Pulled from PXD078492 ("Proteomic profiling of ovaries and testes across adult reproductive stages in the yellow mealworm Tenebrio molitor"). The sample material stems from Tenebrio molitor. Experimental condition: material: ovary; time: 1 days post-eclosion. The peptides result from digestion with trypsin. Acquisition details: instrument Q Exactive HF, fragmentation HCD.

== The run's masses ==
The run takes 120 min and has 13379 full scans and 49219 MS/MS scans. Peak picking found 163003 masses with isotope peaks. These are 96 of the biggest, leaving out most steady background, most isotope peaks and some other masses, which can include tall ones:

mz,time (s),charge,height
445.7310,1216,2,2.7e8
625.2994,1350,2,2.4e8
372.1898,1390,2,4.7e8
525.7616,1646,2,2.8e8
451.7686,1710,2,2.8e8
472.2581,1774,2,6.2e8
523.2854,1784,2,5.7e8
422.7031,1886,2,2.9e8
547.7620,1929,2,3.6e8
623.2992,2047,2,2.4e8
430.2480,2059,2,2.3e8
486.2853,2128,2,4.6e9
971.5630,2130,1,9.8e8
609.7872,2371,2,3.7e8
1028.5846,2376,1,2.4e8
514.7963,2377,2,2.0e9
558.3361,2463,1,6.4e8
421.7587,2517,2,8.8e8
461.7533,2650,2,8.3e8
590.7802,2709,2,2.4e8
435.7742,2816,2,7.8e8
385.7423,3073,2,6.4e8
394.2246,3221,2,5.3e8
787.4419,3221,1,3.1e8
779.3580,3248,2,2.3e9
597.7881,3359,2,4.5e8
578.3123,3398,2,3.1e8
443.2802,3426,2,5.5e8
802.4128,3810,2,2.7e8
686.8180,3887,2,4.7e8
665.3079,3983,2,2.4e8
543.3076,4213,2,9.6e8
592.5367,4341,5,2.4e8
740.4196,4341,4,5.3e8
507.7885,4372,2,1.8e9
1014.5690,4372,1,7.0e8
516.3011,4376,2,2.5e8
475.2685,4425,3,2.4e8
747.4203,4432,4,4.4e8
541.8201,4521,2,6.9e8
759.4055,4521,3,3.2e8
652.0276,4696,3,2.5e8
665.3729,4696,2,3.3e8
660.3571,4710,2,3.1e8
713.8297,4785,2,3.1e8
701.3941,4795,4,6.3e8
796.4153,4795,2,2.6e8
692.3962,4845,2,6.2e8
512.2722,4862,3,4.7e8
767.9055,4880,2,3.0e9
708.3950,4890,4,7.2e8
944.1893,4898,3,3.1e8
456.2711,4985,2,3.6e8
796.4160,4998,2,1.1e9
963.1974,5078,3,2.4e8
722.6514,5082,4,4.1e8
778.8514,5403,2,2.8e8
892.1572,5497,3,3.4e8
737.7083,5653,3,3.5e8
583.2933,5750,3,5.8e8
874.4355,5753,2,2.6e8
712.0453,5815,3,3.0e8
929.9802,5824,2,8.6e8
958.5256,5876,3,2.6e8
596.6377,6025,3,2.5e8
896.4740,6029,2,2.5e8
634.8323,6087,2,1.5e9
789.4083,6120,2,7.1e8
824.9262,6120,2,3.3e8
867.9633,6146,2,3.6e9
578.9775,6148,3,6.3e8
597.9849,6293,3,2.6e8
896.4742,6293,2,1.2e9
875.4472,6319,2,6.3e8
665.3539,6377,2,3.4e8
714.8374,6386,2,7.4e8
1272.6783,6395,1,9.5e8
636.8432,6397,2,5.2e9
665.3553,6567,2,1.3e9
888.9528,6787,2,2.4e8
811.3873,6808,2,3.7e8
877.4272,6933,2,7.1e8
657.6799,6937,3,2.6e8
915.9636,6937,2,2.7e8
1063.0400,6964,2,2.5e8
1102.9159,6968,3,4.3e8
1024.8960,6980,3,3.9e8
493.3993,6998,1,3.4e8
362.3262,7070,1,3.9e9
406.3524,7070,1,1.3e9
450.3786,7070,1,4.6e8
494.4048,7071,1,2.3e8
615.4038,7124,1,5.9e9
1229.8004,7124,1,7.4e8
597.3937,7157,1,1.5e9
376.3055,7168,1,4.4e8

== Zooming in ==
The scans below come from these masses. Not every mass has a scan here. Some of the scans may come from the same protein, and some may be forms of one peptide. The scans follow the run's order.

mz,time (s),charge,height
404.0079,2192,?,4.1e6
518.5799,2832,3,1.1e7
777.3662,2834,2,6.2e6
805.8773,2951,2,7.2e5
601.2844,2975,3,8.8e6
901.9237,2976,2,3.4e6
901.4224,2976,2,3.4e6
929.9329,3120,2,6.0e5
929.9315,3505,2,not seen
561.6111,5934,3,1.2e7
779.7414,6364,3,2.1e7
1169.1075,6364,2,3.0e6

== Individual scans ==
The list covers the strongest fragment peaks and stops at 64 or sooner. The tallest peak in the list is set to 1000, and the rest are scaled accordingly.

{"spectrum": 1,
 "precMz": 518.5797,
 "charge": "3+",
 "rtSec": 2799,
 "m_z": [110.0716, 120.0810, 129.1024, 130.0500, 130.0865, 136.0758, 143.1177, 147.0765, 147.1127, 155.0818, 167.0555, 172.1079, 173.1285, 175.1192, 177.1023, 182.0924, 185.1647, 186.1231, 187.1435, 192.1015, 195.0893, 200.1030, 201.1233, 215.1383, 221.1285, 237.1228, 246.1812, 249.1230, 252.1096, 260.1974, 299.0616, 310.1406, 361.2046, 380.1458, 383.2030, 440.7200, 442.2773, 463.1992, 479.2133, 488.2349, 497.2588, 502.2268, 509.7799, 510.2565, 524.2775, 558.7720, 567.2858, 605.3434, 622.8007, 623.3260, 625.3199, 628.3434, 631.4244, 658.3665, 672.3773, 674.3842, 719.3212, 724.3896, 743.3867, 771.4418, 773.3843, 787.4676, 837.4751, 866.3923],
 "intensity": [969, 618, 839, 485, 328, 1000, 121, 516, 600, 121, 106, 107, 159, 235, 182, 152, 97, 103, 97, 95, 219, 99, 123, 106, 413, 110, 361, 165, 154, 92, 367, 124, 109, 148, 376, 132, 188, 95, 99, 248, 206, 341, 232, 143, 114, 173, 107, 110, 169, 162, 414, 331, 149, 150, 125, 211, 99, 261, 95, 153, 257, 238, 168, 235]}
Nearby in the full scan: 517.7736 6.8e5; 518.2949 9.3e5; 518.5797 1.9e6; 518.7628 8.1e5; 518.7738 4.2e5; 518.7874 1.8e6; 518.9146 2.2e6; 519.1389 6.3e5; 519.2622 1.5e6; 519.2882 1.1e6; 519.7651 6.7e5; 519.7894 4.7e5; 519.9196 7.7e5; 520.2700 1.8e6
Fragment annotation: 136.0758 imm Y; 110.0716 imm H; 120.0810 imm F; 147.0765 y1; 130.0500 y1-NH3; 502.2268 b9++; 866.3923 b8; 195.0893 b2; 558.7720 b10++; 622.8007 b11++; 252.1096 b3; 310.1406 y2; 719.3212 b7
Call: HGGPNQQFHLQYQ
Probability: 99%
Lower-ranked matches: none close
From: Ricin B lectin domain-containing protein (GEV33_010580, A0A8J6HCD2)

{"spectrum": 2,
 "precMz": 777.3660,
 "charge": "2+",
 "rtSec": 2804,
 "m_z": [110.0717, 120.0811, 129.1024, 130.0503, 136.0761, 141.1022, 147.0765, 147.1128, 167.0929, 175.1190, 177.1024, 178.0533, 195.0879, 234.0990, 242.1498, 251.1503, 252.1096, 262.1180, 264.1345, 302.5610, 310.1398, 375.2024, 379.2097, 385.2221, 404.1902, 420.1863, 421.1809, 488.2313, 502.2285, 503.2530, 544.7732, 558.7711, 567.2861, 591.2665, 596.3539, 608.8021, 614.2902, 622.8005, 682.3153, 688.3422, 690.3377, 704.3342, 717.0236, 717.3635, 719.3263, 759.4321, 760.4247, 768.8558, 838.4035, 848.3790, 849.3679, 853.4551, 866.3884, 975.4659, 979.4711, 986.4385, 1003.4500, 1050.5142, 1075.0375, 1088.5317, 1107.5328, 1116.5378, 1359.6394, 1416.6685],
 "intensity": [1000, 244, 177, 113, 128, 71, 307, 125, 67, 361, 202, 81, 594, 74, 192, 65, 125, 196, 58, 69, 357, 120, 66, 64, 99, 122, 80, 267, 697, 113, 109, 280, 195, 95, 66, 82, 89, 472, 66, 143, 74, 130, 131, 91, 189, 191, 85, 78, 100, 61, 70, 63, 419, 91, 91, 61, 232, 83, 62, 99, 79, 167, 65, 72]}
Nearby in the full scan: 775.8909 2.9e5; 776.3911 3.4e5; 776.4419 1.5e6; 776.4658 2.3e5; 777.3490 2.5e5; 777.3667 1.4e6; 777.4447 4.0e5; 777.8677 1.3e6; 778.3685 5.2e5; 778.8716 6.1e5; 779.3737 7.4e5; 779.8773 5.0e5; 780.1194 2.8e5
Same neutral mass as scan 1, at another charge and at about the same time. Recurring here: that scan's b3, b7, b8, b9++, b10++, b11++, y1 and y2.
Fragment annotation: 110.0717 imm H; 502.2285 b9++; 195.0879 b2; 622.8005 b11++; 866.3884 b8; 310.1398 y2; 147.0765 y1; 558.7711 b10++; 120.0811 imm F; 1003.4500 b9; 242.1498 internal LQ; 719.3263 b7; 1116.5378 b10; 688.3422 y5; 704.3342 b12++; 136.0761 imm Y; 252.1096 b3; 420.1863 y3-H2O; 130.0503 y1-NH3; 404.1902 internal QQF; 591.2665 b6; 614.2902 b11-NH3++; 768.8558 prec-NH3++; 234.0990 b3-H2O; 1416.6685 y12; 849.3679 b8-NH3; 167.0929 a2; 379.2097 internal HLQ; 1359.6394 y11; 251.1503 internal HL; 848.3790 b8-H2O
Call: HGGPNQQFHLQYQ
Probability: 99%
Lower-ranked matches: none close
From: Ricin B lectin domain-containing protein (GEV33_010580, A0A8J6HCD2)

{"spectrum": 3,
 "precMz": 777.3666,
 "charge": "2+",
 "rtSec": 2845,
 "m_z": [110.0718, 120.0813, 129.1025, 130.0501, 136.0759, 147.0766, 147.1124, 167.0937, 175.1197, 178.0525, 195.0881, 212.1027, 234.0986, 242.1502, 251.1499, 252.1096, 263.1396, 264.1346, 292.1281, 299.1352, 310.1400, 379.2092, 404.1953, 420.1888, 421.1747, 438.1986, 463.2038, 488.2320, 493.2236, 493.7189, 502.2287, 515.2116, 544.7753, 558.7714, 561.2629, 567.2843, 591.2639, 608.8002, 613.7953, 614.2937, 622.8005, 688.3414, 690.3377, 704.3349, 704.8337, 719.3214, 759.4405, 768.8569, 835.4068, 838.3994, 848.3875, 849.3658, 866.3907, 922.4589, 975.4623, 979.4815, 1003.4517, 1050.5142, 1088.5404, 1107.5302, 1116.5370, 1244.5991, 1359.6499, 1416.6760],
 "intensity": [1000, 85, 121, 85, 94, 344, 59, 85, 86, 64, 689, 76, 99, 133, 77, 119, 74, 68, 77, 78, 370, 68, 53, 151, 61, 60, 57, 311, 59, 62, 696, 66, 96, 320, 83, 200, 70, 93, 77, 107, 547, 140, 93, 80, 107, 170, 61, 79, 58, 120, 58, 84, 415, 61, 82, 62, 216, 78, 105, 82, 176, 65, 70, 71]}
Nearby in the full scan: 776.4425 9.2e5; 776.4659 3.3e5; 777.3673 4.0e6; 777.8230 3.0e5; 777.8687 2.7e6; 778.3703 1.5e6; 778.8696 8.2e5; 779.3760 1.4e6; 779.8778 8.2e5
The same precursor as scan 2. Recurring here: that scan's b10++, b11++, b12++, y1, y2, y5, y11 and y12.
Fragment annotation: 110.0718 imm H; 502.2287 b9++; 195.0881 b2; 622.8005 b11++; 866.3907 b8; 310.1400 y2; 147.0766 y1; 558.7714 b10++; 1003.4517 b9; 1116.5370 b10; 719.3214 b7; 420.1888 y3-H2O; 688.3414 y5; 242.1502 internal LQ; 838.3994 a8; 252.1096 b3; 614.2937 b11-H2O++ M+1; 704.8337 b12++ M+1; 1088.5404 a10; 234.0986 b3-H2O; 136.0759 imm Y; 130.0501 y1-NH3; 120.0813 imm F; 167.0937 a2; 849.3658 b8-NH3; 975.4623 a9; 704.3349 b12++; 768.8569 prec-NH3++; 292.1281 y2-H2O; 613.7953 b11-H2O++; 251.1499 internal HL; 212.1027 internal PN; 1416.6760 y12; 1359.6499 y11; 591.2639 b6; 379.2092 internal HLQ; 1244.5991 b11; 493.7189 b9-NH3++; 421.1747 y3-NH3; 438.1986 y3; 493.2236 b9-H2O++; 835.4068 y6; 848.3875 b8-H2O; 463.2038 b5; 404.1953 internal QQF
Call: HGGPNQQFHLQYQ
Probability: 99%
Lower-ranked matches: none close
From: Ricin B lectin domain-containing protein (GEV33_010580, A0A8J6HCD2)

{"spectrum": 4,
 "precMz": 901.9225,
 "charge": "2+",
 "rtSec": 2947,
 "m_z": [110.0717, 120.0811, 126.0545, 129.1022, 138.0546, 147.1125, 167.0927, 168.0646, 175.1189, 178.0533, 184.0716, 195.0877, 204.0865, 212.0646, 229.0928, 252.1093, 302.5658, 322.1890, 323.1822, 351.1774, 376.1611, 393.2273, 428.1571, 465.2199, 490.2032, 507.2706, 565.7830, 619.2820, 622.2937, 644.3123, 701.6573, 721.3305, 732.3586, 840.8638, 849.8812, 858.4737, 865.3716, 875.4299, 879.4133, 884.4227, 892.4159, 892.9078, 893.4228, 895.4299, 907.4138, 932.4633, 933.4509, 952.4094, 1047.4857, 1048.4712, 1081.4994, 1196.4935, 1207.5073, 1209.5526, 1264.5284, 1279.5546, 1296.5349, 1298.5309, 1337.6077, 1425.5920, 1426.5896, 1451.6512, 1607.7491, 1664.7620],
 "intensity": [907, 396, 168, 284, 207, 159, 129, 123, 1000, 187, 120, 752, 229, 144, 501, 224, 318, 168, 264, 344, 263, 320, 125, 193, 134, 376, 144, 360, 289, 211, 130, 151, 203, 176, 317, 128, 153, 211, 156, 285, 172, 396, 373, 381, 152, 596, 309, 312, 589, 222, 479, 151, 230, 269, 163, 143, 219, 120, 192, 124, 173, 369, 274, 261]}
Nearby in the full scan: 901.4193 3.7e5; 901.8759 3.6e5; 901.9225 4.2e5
Fragment annotation: 175.1189 y1; 110.0717 imm H; 195.0877 b2; 229.0928 internal NN; 1081.4994 y8; 892.9078 prec-NH3++; 895.4299 y7; 1451.6512 y11; 619.2820 y5; 351.1774 b4; 1607.7491 y13; 1209.5526 y9; 323.1822 a4; 1664.7620 y14; 252.1093 b3; 732.3586 y6; 465.2199 b5; 1337.6077 y10; 892.4159 prec-H2O++; 879.4133 a8; 907.4138 b8; 721.3305 b7; 167.0927 a2
Call: HGGVNQQWYINNTDR picked at isotope +1
Probability: 99%
Lower-ranked matches: none close
From: Ricin B lectin domain-containing protein (GEV33_010580, A0A8J6HCD2)

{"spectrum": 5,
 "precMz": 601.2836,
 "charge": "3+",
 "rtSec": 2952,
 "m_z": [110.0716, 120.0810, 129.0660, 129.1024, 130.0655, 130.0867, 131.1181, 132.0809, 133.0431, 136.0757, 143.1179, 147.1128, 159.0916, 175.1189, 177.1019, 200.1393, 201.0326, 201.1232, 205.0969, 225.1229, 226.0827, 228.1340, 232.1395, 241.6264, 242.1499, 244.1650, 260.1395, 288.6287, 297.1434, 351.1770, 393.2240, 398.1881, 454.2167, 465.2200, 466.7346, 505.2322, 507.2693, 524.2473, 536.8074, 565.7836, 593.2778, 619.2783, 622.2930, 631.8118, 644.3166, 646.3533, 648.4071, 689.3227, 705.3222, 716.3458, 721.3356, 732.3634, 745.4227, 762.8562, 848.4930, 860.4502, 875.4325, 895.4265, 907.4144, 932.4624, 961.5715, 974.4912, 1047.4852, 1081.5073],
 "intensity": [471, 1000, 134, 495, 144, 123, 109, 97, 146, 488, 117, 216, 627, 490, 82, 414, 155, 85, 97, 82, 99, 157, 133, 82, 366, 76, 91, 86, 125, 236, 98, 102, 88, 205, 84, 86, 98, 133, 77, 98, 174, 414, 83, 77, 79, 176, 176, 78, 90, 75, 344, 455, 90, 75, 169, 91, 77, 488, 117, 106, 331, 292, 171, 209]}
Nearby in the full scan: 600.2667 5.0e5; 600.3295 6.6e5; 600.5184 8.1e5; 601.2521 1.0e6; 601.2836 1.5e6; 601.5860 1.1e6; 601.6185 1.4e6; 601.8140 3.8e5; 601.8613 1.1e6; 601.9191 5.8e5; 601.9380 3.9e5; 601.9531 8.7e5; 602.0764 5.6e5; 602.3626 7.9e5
Fragment annotation: 159.0916 imm W; 175.1189 y1; 136.0757 imm Y; 895.4265 y7; 110.0716 imm H; 732.3634 y6; 200.1393 internal IN-CO; 619.2783 y5; 721.3356 b7; 351.1770 b4; 1081.5073 y8; 465.2200 b5; 593.2778 b6; 228.1340 internal IN; 297.1434 b6++; 907.4144 b8; 454.2167 b8++; 288.6287 b6-NH3++; 505.2322 y4
Call: HGGVNQQWYINNTDR
Probability: 99%
Lower-ranked matches: none close
From: Ricin B lectin domain-containing protein (GEV33_010580, A0A8J6HCD2)

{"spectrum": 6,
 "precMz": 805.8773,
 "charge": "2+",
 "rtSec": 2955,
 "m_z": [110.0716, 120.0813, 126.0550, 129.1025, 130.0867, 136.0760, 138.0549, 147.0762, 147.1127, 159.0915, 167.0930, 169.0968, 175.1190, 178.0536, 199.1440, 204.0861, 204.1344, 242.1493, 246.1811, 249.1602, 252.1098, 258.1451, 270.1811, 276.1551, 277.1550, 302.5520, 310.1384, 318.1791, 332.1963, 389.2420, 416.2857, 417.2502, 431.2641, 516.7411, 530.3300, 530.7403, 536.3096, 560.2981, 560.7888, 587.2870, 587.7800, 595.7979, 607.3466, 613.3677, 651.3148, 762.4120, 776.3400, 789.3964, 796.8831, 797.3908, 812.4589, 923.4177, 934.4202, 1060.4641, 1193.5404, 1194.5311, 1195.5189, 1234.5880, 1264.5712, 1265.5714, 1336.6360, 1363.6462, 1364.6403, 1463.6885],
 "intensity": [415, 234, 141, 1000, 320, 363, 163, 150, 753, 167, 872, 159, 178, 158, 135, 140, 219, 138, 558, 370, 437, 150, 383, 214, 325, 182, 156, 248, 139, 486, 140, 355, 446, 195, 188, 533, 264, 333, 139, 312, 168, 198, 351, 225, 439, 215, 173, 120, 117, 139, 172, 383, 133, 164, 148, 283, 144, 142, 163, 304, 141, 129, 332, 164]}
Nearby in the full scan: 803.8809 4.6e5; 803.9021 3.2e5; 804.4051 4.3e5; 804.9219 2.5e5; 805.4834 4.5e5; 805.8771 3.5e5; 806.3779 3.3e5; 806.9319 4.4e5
Fragment annotation: 167.0930 a1; 530.7403 b9++; 651.3148 b11++; 252.1098 b2; 110.0716 imm H; 923.4177 b8; 136.0760 imm Y; 587.2870 b10++; 120.0813 imm F; 776.3400 b7; 1060.4641 b9; 310.1384 y2; 147.0762 y1; 797.3908 prec-H2O++ M+1; 796.8831 prec-H2O++
Call: H(cam)GGPNQQFHLQYQ
Probability: 30%
Lower-ranked matches: something unlisted, probability 70%
From: Ricin B lectin domain-containing protein (GEV33_010580, A0A8J6HCD2), if the peptide is right

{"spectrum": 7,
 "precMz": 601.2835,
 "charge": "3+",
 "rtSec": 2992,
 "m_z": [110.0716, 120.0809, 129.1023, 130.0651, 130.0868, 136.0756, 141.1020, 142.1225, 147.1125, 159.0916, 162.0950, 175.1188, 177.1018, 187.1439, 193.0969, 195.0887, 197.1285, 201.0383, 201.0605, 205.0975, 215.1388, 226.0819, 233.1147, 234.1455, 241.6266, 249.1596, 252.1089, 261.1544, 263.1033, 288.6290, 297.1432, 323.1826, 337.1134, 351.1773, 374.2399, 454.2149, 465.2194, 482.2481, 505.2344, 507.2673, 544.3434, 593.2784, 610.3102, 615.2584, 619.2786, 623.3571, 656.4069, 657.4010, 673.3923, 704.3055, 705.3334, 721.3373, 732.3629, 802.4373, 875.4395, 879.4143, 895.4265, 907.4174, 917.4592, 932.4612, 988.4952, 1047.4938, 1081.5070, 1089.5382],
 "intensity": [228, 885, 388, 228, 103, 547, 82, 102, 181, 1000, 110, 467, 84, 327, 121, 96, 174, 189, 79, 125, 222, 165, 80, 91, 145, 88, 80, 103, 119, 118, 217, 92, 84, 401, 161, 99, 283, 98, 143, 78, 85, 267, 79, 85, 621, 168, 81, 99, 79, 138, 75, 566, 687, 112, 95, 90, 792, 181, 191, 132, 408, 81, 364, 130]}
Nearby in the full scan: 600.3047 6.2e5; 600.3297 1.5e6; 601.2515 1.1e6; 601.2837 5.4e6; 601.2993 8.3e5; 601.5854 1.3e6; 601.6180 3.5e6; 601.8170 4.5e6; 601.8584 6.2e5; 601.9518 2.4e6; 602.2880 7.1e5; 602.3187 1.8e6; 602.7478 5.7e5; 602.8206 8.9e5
Same precursor as scan 5. The peaks in common include that scan's b8, b8++, y1, y4, y5, y6, y7 and y8.
Fragment annotation: 159.0916 imm W; 895.4265 y7; 732.3629 y6; 619.2786 y5; 721.3373 b7; 136.0756 imm Y; 175.1188 y1; 351.1773 b4; 1081.5070 y8; 465.2194 b5; 593.2784 b6; 110.0716 imm H; 297.1432 b6++; 907.4174 b8; 505.2344 y4; 704.3055 b7-NH3; 288.6290 b6-NH3++; 454.2149 b8++; 195.0887 b2; 323.1826 a4; 233.1147 b5++; 252.1089 b3
Call: HGGVNQQWYINNTDR
Probability: 99%
Lower-ranked matches: none close
From: Ricin B lectin domain-containing protein (GEV33_010580, A0A8J6HCD2)

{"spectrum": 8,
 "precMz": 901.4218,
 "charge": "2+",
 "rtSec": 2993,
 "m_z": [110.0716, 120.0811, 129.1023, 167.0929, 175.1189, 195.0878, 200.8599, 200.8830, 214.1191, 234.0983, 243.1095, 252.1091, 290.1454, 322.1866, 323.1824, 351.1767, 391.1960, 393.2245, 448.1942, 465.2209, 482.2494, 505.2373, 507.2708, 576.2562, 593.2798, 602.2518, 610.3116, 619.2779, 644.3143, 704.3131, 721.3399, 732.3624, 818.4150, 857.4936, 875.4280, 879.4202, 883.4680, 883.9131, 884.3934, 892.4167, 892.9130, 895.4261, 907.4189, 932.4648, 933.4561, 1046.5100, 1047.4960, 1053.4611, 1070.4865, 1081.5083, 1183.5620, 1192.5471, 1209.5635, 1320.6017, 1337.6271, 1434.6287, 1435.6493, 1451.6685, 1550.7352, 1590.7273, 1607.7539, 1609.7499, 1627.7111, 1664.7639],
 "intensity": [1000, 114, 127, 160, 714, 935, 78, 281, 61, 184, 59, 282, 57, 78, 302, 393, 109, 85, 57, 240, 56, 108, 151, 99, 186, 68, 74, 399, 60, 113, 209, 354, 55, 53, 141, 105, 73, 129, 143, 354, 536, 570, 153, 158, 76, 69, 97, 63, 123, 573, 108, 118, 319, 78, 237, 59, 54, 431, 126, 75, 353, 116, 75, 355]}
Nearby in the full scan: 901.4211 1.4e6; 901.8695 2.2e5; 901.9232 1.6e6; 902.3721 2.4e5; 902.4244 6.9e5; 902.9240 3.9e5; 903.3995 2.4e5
Same neutral mass as scan 5, in a different charge state. Shared peaks include that scan's b7, b8, y1, y4, y5, y6, y7 and y8.
Fragment annotation: 110.0716 imm H; 195.0878 b2; 175.1189 y1; 1081.5083 y8; 895.4261 y7; 892.9130 prec-NH3++; 1451.6685 y11; 619.2779 y5; 351.1767 b4; 1664.7639 y14; 732.3624 y6; 892.4167 prec-H2O++; 1607.7539 y13; 1209.5635 y9; 323.1824 a4; 252.1091 b3; 465.2209 b5; 1337.6271 y10; 721.3399 b7; 593.2798 b6; 234.0983 b3-H2O; 167.0929 a2; 907.4189 b8; 1550.7352 y12; 1070.4865 b9; 1192.5471 y9-NH3; 704.3131 b7-NH3; 391.1960 y3; 505.2373 y4; 1183.5620 b10; 879.4202 a8; 576.2562 b6-NH3; 1320.6017 y10-NH3; 1590.7273 y13-NH3; 1627.7111 b14; 602.2518 y5-NH3; 1053.4611 b9-NH3; 214.1191 internal VN; 243.1095 internal NQ; 1434.6287 y11-NH3; 448.1942 b5-NH3; 290.1454 y2
Call: HGGVNQQWYINNTDR
Probability: 99%
Lower-ranked matches: none close
From: Ricin B lectin domain-containing protein (GEV33_010580, A0A8J6HCD2)

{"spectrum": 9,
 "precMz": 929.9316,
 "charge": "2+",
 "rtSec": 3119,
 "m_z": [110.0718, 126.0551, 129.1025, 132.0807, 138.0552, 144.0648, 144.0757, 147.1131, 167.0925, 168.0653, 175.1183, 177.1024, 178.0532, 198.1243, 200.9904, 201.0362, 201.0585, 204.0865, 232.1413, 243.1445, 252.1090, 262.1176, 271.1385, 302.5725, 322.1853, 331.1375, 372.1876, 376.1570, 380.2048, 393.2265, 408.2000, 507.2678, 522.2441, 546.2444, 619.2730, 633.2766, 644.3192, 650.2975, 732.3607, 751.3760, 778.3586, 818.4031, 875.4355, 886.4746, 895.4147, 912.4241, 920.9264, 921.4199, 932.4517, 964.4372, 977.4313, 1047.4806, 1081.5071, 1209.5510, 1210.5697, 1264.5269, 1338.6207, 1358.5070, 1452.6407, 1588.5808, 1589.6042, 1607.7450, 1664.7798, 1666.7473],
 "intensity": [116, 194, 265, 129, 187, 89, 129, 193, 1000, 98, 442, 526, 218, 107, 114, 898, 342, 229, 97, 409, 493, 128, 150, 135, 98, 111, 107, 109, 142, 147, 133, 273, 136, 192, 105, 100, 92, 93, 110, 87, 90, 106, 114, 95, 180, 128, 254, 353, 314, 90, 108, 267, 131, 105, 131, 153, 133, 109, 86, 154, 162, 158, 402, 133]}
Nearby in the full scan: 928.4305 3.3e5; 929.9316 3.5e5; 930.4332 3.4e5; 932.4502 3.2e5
Relative to scan 8, this peptide measures about 57.02 Da heavier. Shared peaks include that scan's y1, y5, y6, y7, y8, y9, y13 and y14. Moved by the same mass: scan 8's b2 to 252.1090, b4 to 408.2000, b5 to 522.2441, b6 to 650.2975, b7 to 778.3586.
Fragment annotation: 167.0925 a1; 252.1090 b2; 175.1183 y1; 1664.7798 y14; 921.4199 prec-NH3++; 920.9264 prec-H2O++; 895.4147 y7; 1607.7450 y13; 271.1385 internal GVN; 380.2048 a4; 522.2441 b5; 408.2000 b4; 1666.7473 b14-H2O; 1081.5071 y8; 110.0718 imm H; 732.3607 y6; 1209.5510 y9; 619.2730 y5; 633.2766 b6-NH3; 650.2975 b6; 964.4372 b8; 778.3586 b7
Call: H(cam)GGVNQQWYINNTDR
Probability: 55%
Lower-ranked matches: (cam)-HGGVNQQWYINNTDR, probability 20%; something unlisted, probability 25%
From: Ricin B lectin domain-containing protein (GEV33_010580, A0A8J6HCD2), if the peptide is right

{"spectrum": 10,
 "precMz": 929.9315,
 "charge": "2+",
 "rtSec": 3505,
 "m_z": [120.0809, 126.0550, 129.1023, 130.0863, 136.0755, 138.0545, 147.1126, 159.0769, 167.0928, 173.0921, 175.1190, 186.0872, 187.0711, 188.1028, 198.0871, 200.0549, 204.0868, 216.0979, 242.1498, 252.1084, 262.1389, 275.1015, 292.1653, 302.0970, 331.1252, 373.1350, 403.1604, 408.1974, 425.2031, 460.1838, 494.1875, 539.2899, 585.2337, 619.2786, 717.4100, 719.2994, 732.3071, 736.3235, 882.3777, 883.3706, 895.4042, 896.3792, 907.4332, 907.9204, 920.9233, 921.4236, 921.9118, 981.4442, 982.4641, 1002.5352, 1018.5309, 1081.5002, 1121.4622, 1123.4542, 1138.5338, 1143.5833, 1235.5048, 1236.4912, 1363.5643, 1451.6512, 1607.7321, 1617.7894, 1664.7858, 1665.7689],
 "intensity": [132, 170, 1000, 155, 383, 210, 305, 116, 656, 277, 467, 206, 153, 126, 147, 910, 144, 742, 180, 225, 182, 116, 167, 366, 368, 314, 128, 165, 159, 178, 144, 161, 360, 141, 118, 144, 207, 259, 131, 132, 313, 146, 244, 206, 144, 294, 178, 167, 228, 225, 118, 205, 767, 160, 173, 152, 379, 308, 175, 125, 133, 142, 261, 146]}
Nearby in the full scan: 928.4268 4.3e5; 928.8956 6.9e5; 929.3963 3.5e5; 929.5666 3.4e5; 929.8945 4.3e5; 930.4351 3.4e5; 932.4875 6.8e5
Fragment annotation: 167.0928 a1; 175.1190 y1; 136.0755 imm Y; 921.4236 prec-NH3++; 1664.7858 y14; 252.1084 b2; 1081.5002 y8; 408.1974 b4; 920.9233 prec-H2O++; 619.2786 y5; 1607.7321 y13; 1451.6512 y11
Call: H(cam)GGVNQQWYINNTDR
Probability: 25%
Lower-ranked matches: (cam)-HGGVNQQWYINNTDR, probability 10%; something unlisted, probability 65%
From: Ricin B lectin domain-containing protein (GEV33_010580, A0A8J6HCD2), if the peptide is right

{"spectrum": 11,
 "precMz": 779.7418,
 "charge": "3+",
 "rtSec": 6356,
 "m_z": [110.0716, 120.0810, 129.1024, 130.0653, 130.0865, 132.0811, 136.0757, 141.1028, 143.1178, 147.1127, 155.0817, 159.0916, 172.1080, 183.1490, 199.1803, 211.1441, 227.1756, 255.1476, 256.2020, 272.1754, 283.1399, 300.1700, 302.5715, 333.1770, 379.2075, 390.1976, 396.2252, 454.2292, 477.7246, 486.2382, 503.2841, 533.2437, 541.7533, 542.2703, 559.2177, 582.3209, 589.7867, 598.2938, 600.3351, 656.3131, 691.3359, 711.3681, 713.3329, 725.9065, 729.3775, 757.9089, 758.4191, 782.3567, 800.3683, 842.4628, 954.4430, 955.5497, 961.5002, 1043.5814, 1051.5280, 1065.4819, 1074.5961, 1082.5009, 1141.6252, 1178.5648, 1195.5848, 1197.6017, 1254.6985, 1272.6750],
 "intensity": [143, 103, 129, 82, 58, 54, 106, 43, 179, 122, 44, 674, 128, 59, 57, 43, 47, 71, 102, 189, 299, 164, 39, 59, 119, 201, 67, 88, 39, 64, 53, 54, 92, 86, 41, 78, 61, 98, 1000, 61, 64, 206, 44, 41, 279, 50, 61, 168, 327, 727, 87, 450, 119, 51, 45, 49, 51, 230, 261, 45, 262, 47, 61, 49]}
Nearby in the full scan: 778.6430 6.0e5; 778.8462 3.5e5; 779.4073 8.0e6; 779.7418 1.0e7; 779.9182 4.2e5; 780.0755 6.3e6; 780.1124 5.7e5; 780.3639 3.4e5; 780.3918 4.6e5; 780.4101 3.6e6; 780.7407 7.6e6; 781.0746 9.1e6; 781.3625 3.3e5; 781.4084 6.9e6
Fragment annotation: 600.3351 y6; 842.4628 y8; 159.0916 imm W; 955.5497 y9; 800.3683 b7; 283.1399 internal PGQ; 729.3775 y7; 1195.5848 b11; 1141.6252 y10; 1082.5009 b10; 711.3681 y7-H2O; 390.1976 y4; 272.1754 internal LW-CO; 782.3567 b7-H2O; 300.1700 internal LW; 110.0716 imm H; 129.1024 y1-H2O; 147.1127 y1; 379.2075 b3; 136.0757 imm Y; 598.2938 b11++; 541.7533 b10++; 454.2292 internal PLGGE; 954.4430 b9; 542.2703 b4; 582.3209 y6-H2O; 396.2252 internal PGQL; 691.3359 b12++; 589.7867 b11-NH3++; 656.3131 b5; 1254.6985 y11; 333.1770 y3; 183.1490 internal PL-CO; 130.0865 y1-NH3; 199.1803 internal IL-CO; 533.2437 b10-NH3++; 503.2841 y5; 1065.4819 b10-NH3; 227.1756 internal IL; 1178.5648 b11-NH3; 713.3329 b6; 155.0817 internal PG; 211.1441 internal PL; 477.7246 b9++
Call: LQHYNGSPGQLWILEPLGGEK picked at isotope +1
Probability: 99%
Lower-ranked matches: none close
From: Ricin B lectin domain-containing protein (GEV33_010580, A0A8J6HCD2)

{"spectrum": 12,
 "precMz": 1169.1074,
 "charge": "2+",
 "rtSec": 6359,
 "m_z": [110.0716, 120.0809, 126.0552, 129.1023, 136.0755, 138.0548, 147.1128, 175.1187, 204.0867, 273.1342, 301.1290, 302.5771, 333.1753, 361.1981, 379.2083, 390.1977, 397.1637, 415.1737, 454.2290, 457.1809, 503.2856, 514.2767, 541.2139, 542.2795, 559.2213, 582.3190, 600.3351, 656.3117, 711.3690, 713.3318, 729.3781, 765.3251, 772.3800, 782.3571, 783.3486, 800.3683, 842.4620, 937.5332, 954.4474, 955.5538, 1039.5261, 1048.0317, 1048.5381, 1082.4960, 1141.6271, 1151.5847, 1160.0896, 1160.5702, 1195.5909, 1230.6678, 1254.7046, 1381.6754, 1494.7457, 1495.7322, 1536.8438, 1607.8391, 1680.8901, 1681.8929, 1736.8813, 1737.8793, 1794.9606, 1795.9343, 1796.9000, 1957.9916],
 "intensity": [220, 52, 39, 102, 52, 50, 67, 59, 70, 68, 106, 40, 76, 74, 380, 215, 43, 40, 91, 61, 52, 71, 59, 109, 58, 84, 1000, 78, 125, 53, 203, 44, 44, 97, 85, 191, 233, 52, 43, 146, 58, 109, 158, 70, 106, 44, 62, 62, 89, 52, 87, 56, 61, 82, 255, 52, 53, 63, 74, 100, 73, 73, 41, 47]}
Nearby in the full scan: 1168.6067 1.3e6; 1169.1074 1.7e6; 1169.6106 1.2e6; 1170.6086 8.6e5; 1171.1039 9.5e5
Fragment annotation: 600.3351 y6; 379.2083 b3; 1536.8438 y14; 842.4620 y8; 110.0716 imm H; 390.1977 y4; 729.3781 y7; 800.3683 b7; 1048.5381 y19++ M+1; 955.5538 y9; 711.3690 y7-H2O; 542.2795 b4; 1048.0317 y19++; 301.1290 internal HY; 1141.6271 y10; 129.1023 y1-H2O; 1737.8793 b15 M+1; 782.3571 b7-H2O; 454.2290 internal PLGGE; 1195.5909 b11; 1254.7046 y11; 783.3486 b7-NH3; 582.3190 y6-H2O; 656.3117 b5; 333.1753 y3; 361.1981 b3-H2O; 1736.8813 b15; 1794.9606 y17; 514.2767 a4; 1082.4960 b10; 273.1342 internal HY-CO; 147.1128 y1; 1681.8929 y16 M+1; 1160.0896 prec-NH3++; 1494.7457 b13; 1039.5261 y19-NH3++; 1381.6754 b12; 713.3318 b6; 1680.8901 y16; 1607.8391 b14; 503.2856 y5; 937.5332 y9-H2O; 136.0755 imm Y; 1957.9916 y18; 954.4474 b9; 415.1737 internal HYN
Call: LQHYNGSPGQLWILEPLGGEK picked at isotope +1
Probability: 99%
Lower-ranked matches: none close
From: Ricin B lectin domain-containing protein (GEV33_010580, A0A8J6HCD2)

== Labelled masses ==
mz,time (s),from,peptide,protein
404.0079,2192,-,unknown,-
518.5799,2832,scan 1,HGGPNQQFHLQYQ,Ricin B lectin domain-containing protein (A0A8J6HCD2)
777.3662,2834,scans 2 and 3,HGGPNQQFHLQYQ,Ricin B lectin domain-containing protein (A0A8J6HCD2)
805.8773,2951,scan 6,H(cam)GGPNQQFHLQYQ (only a guess),"Ricin B lectin domain-containing protein (A0A8J6HCD2), if the peptide is right"
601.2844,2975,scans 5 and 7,HGGVNQQWYINNTDR,Ricin B lectin domain-containing protein (A0A8J6HCD2)
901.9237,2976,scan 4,HGGVNQQWYINNTDR picked at isotope +1,Ricin B lectin domain-containing protein (A0A8J6HCD2)
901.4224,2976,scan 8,HGGVNQQWYINNTDR,Ricin B lectin domain-containing protein (A0A8J6HCD2)
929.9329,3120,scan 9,H(cam)GGVNQQWYINNTDR (uncertain),"Ricin B lectin domain-containing protein (A0A8J6HCD2), if the peptide is right"
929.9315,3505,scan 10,H(cam)GGVNQQWYINNTDR (only a guess),"Ricin B lectin domain-containing protein (A0A8J6HCD2), if the peptide is right"
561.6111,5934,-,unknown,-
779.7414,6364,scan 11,LQHYNGSPGQLWILEPLGGEK picked at isotope +1,Ricin B lectin domain-containing protein (A0A8J6HCD2)
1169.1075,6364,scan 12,LQHYNGSPGQLWILEPLGGEK picked at isotope +1,Ricin B lectin domain-containing protein (A0A8J6HCD2)

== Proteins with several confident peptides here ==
- Scans 1, 2, 3, 4, 5, 7, 8, 11 and 12: 3 peptides of Ricin B lectin domain-containing protein (GEV33_010580, A0A8J6HCD2). These scans cover residues 215-235, 265-279 and 309-321 of its 321 residues. Scans 6, 9 and 10 may belong here too.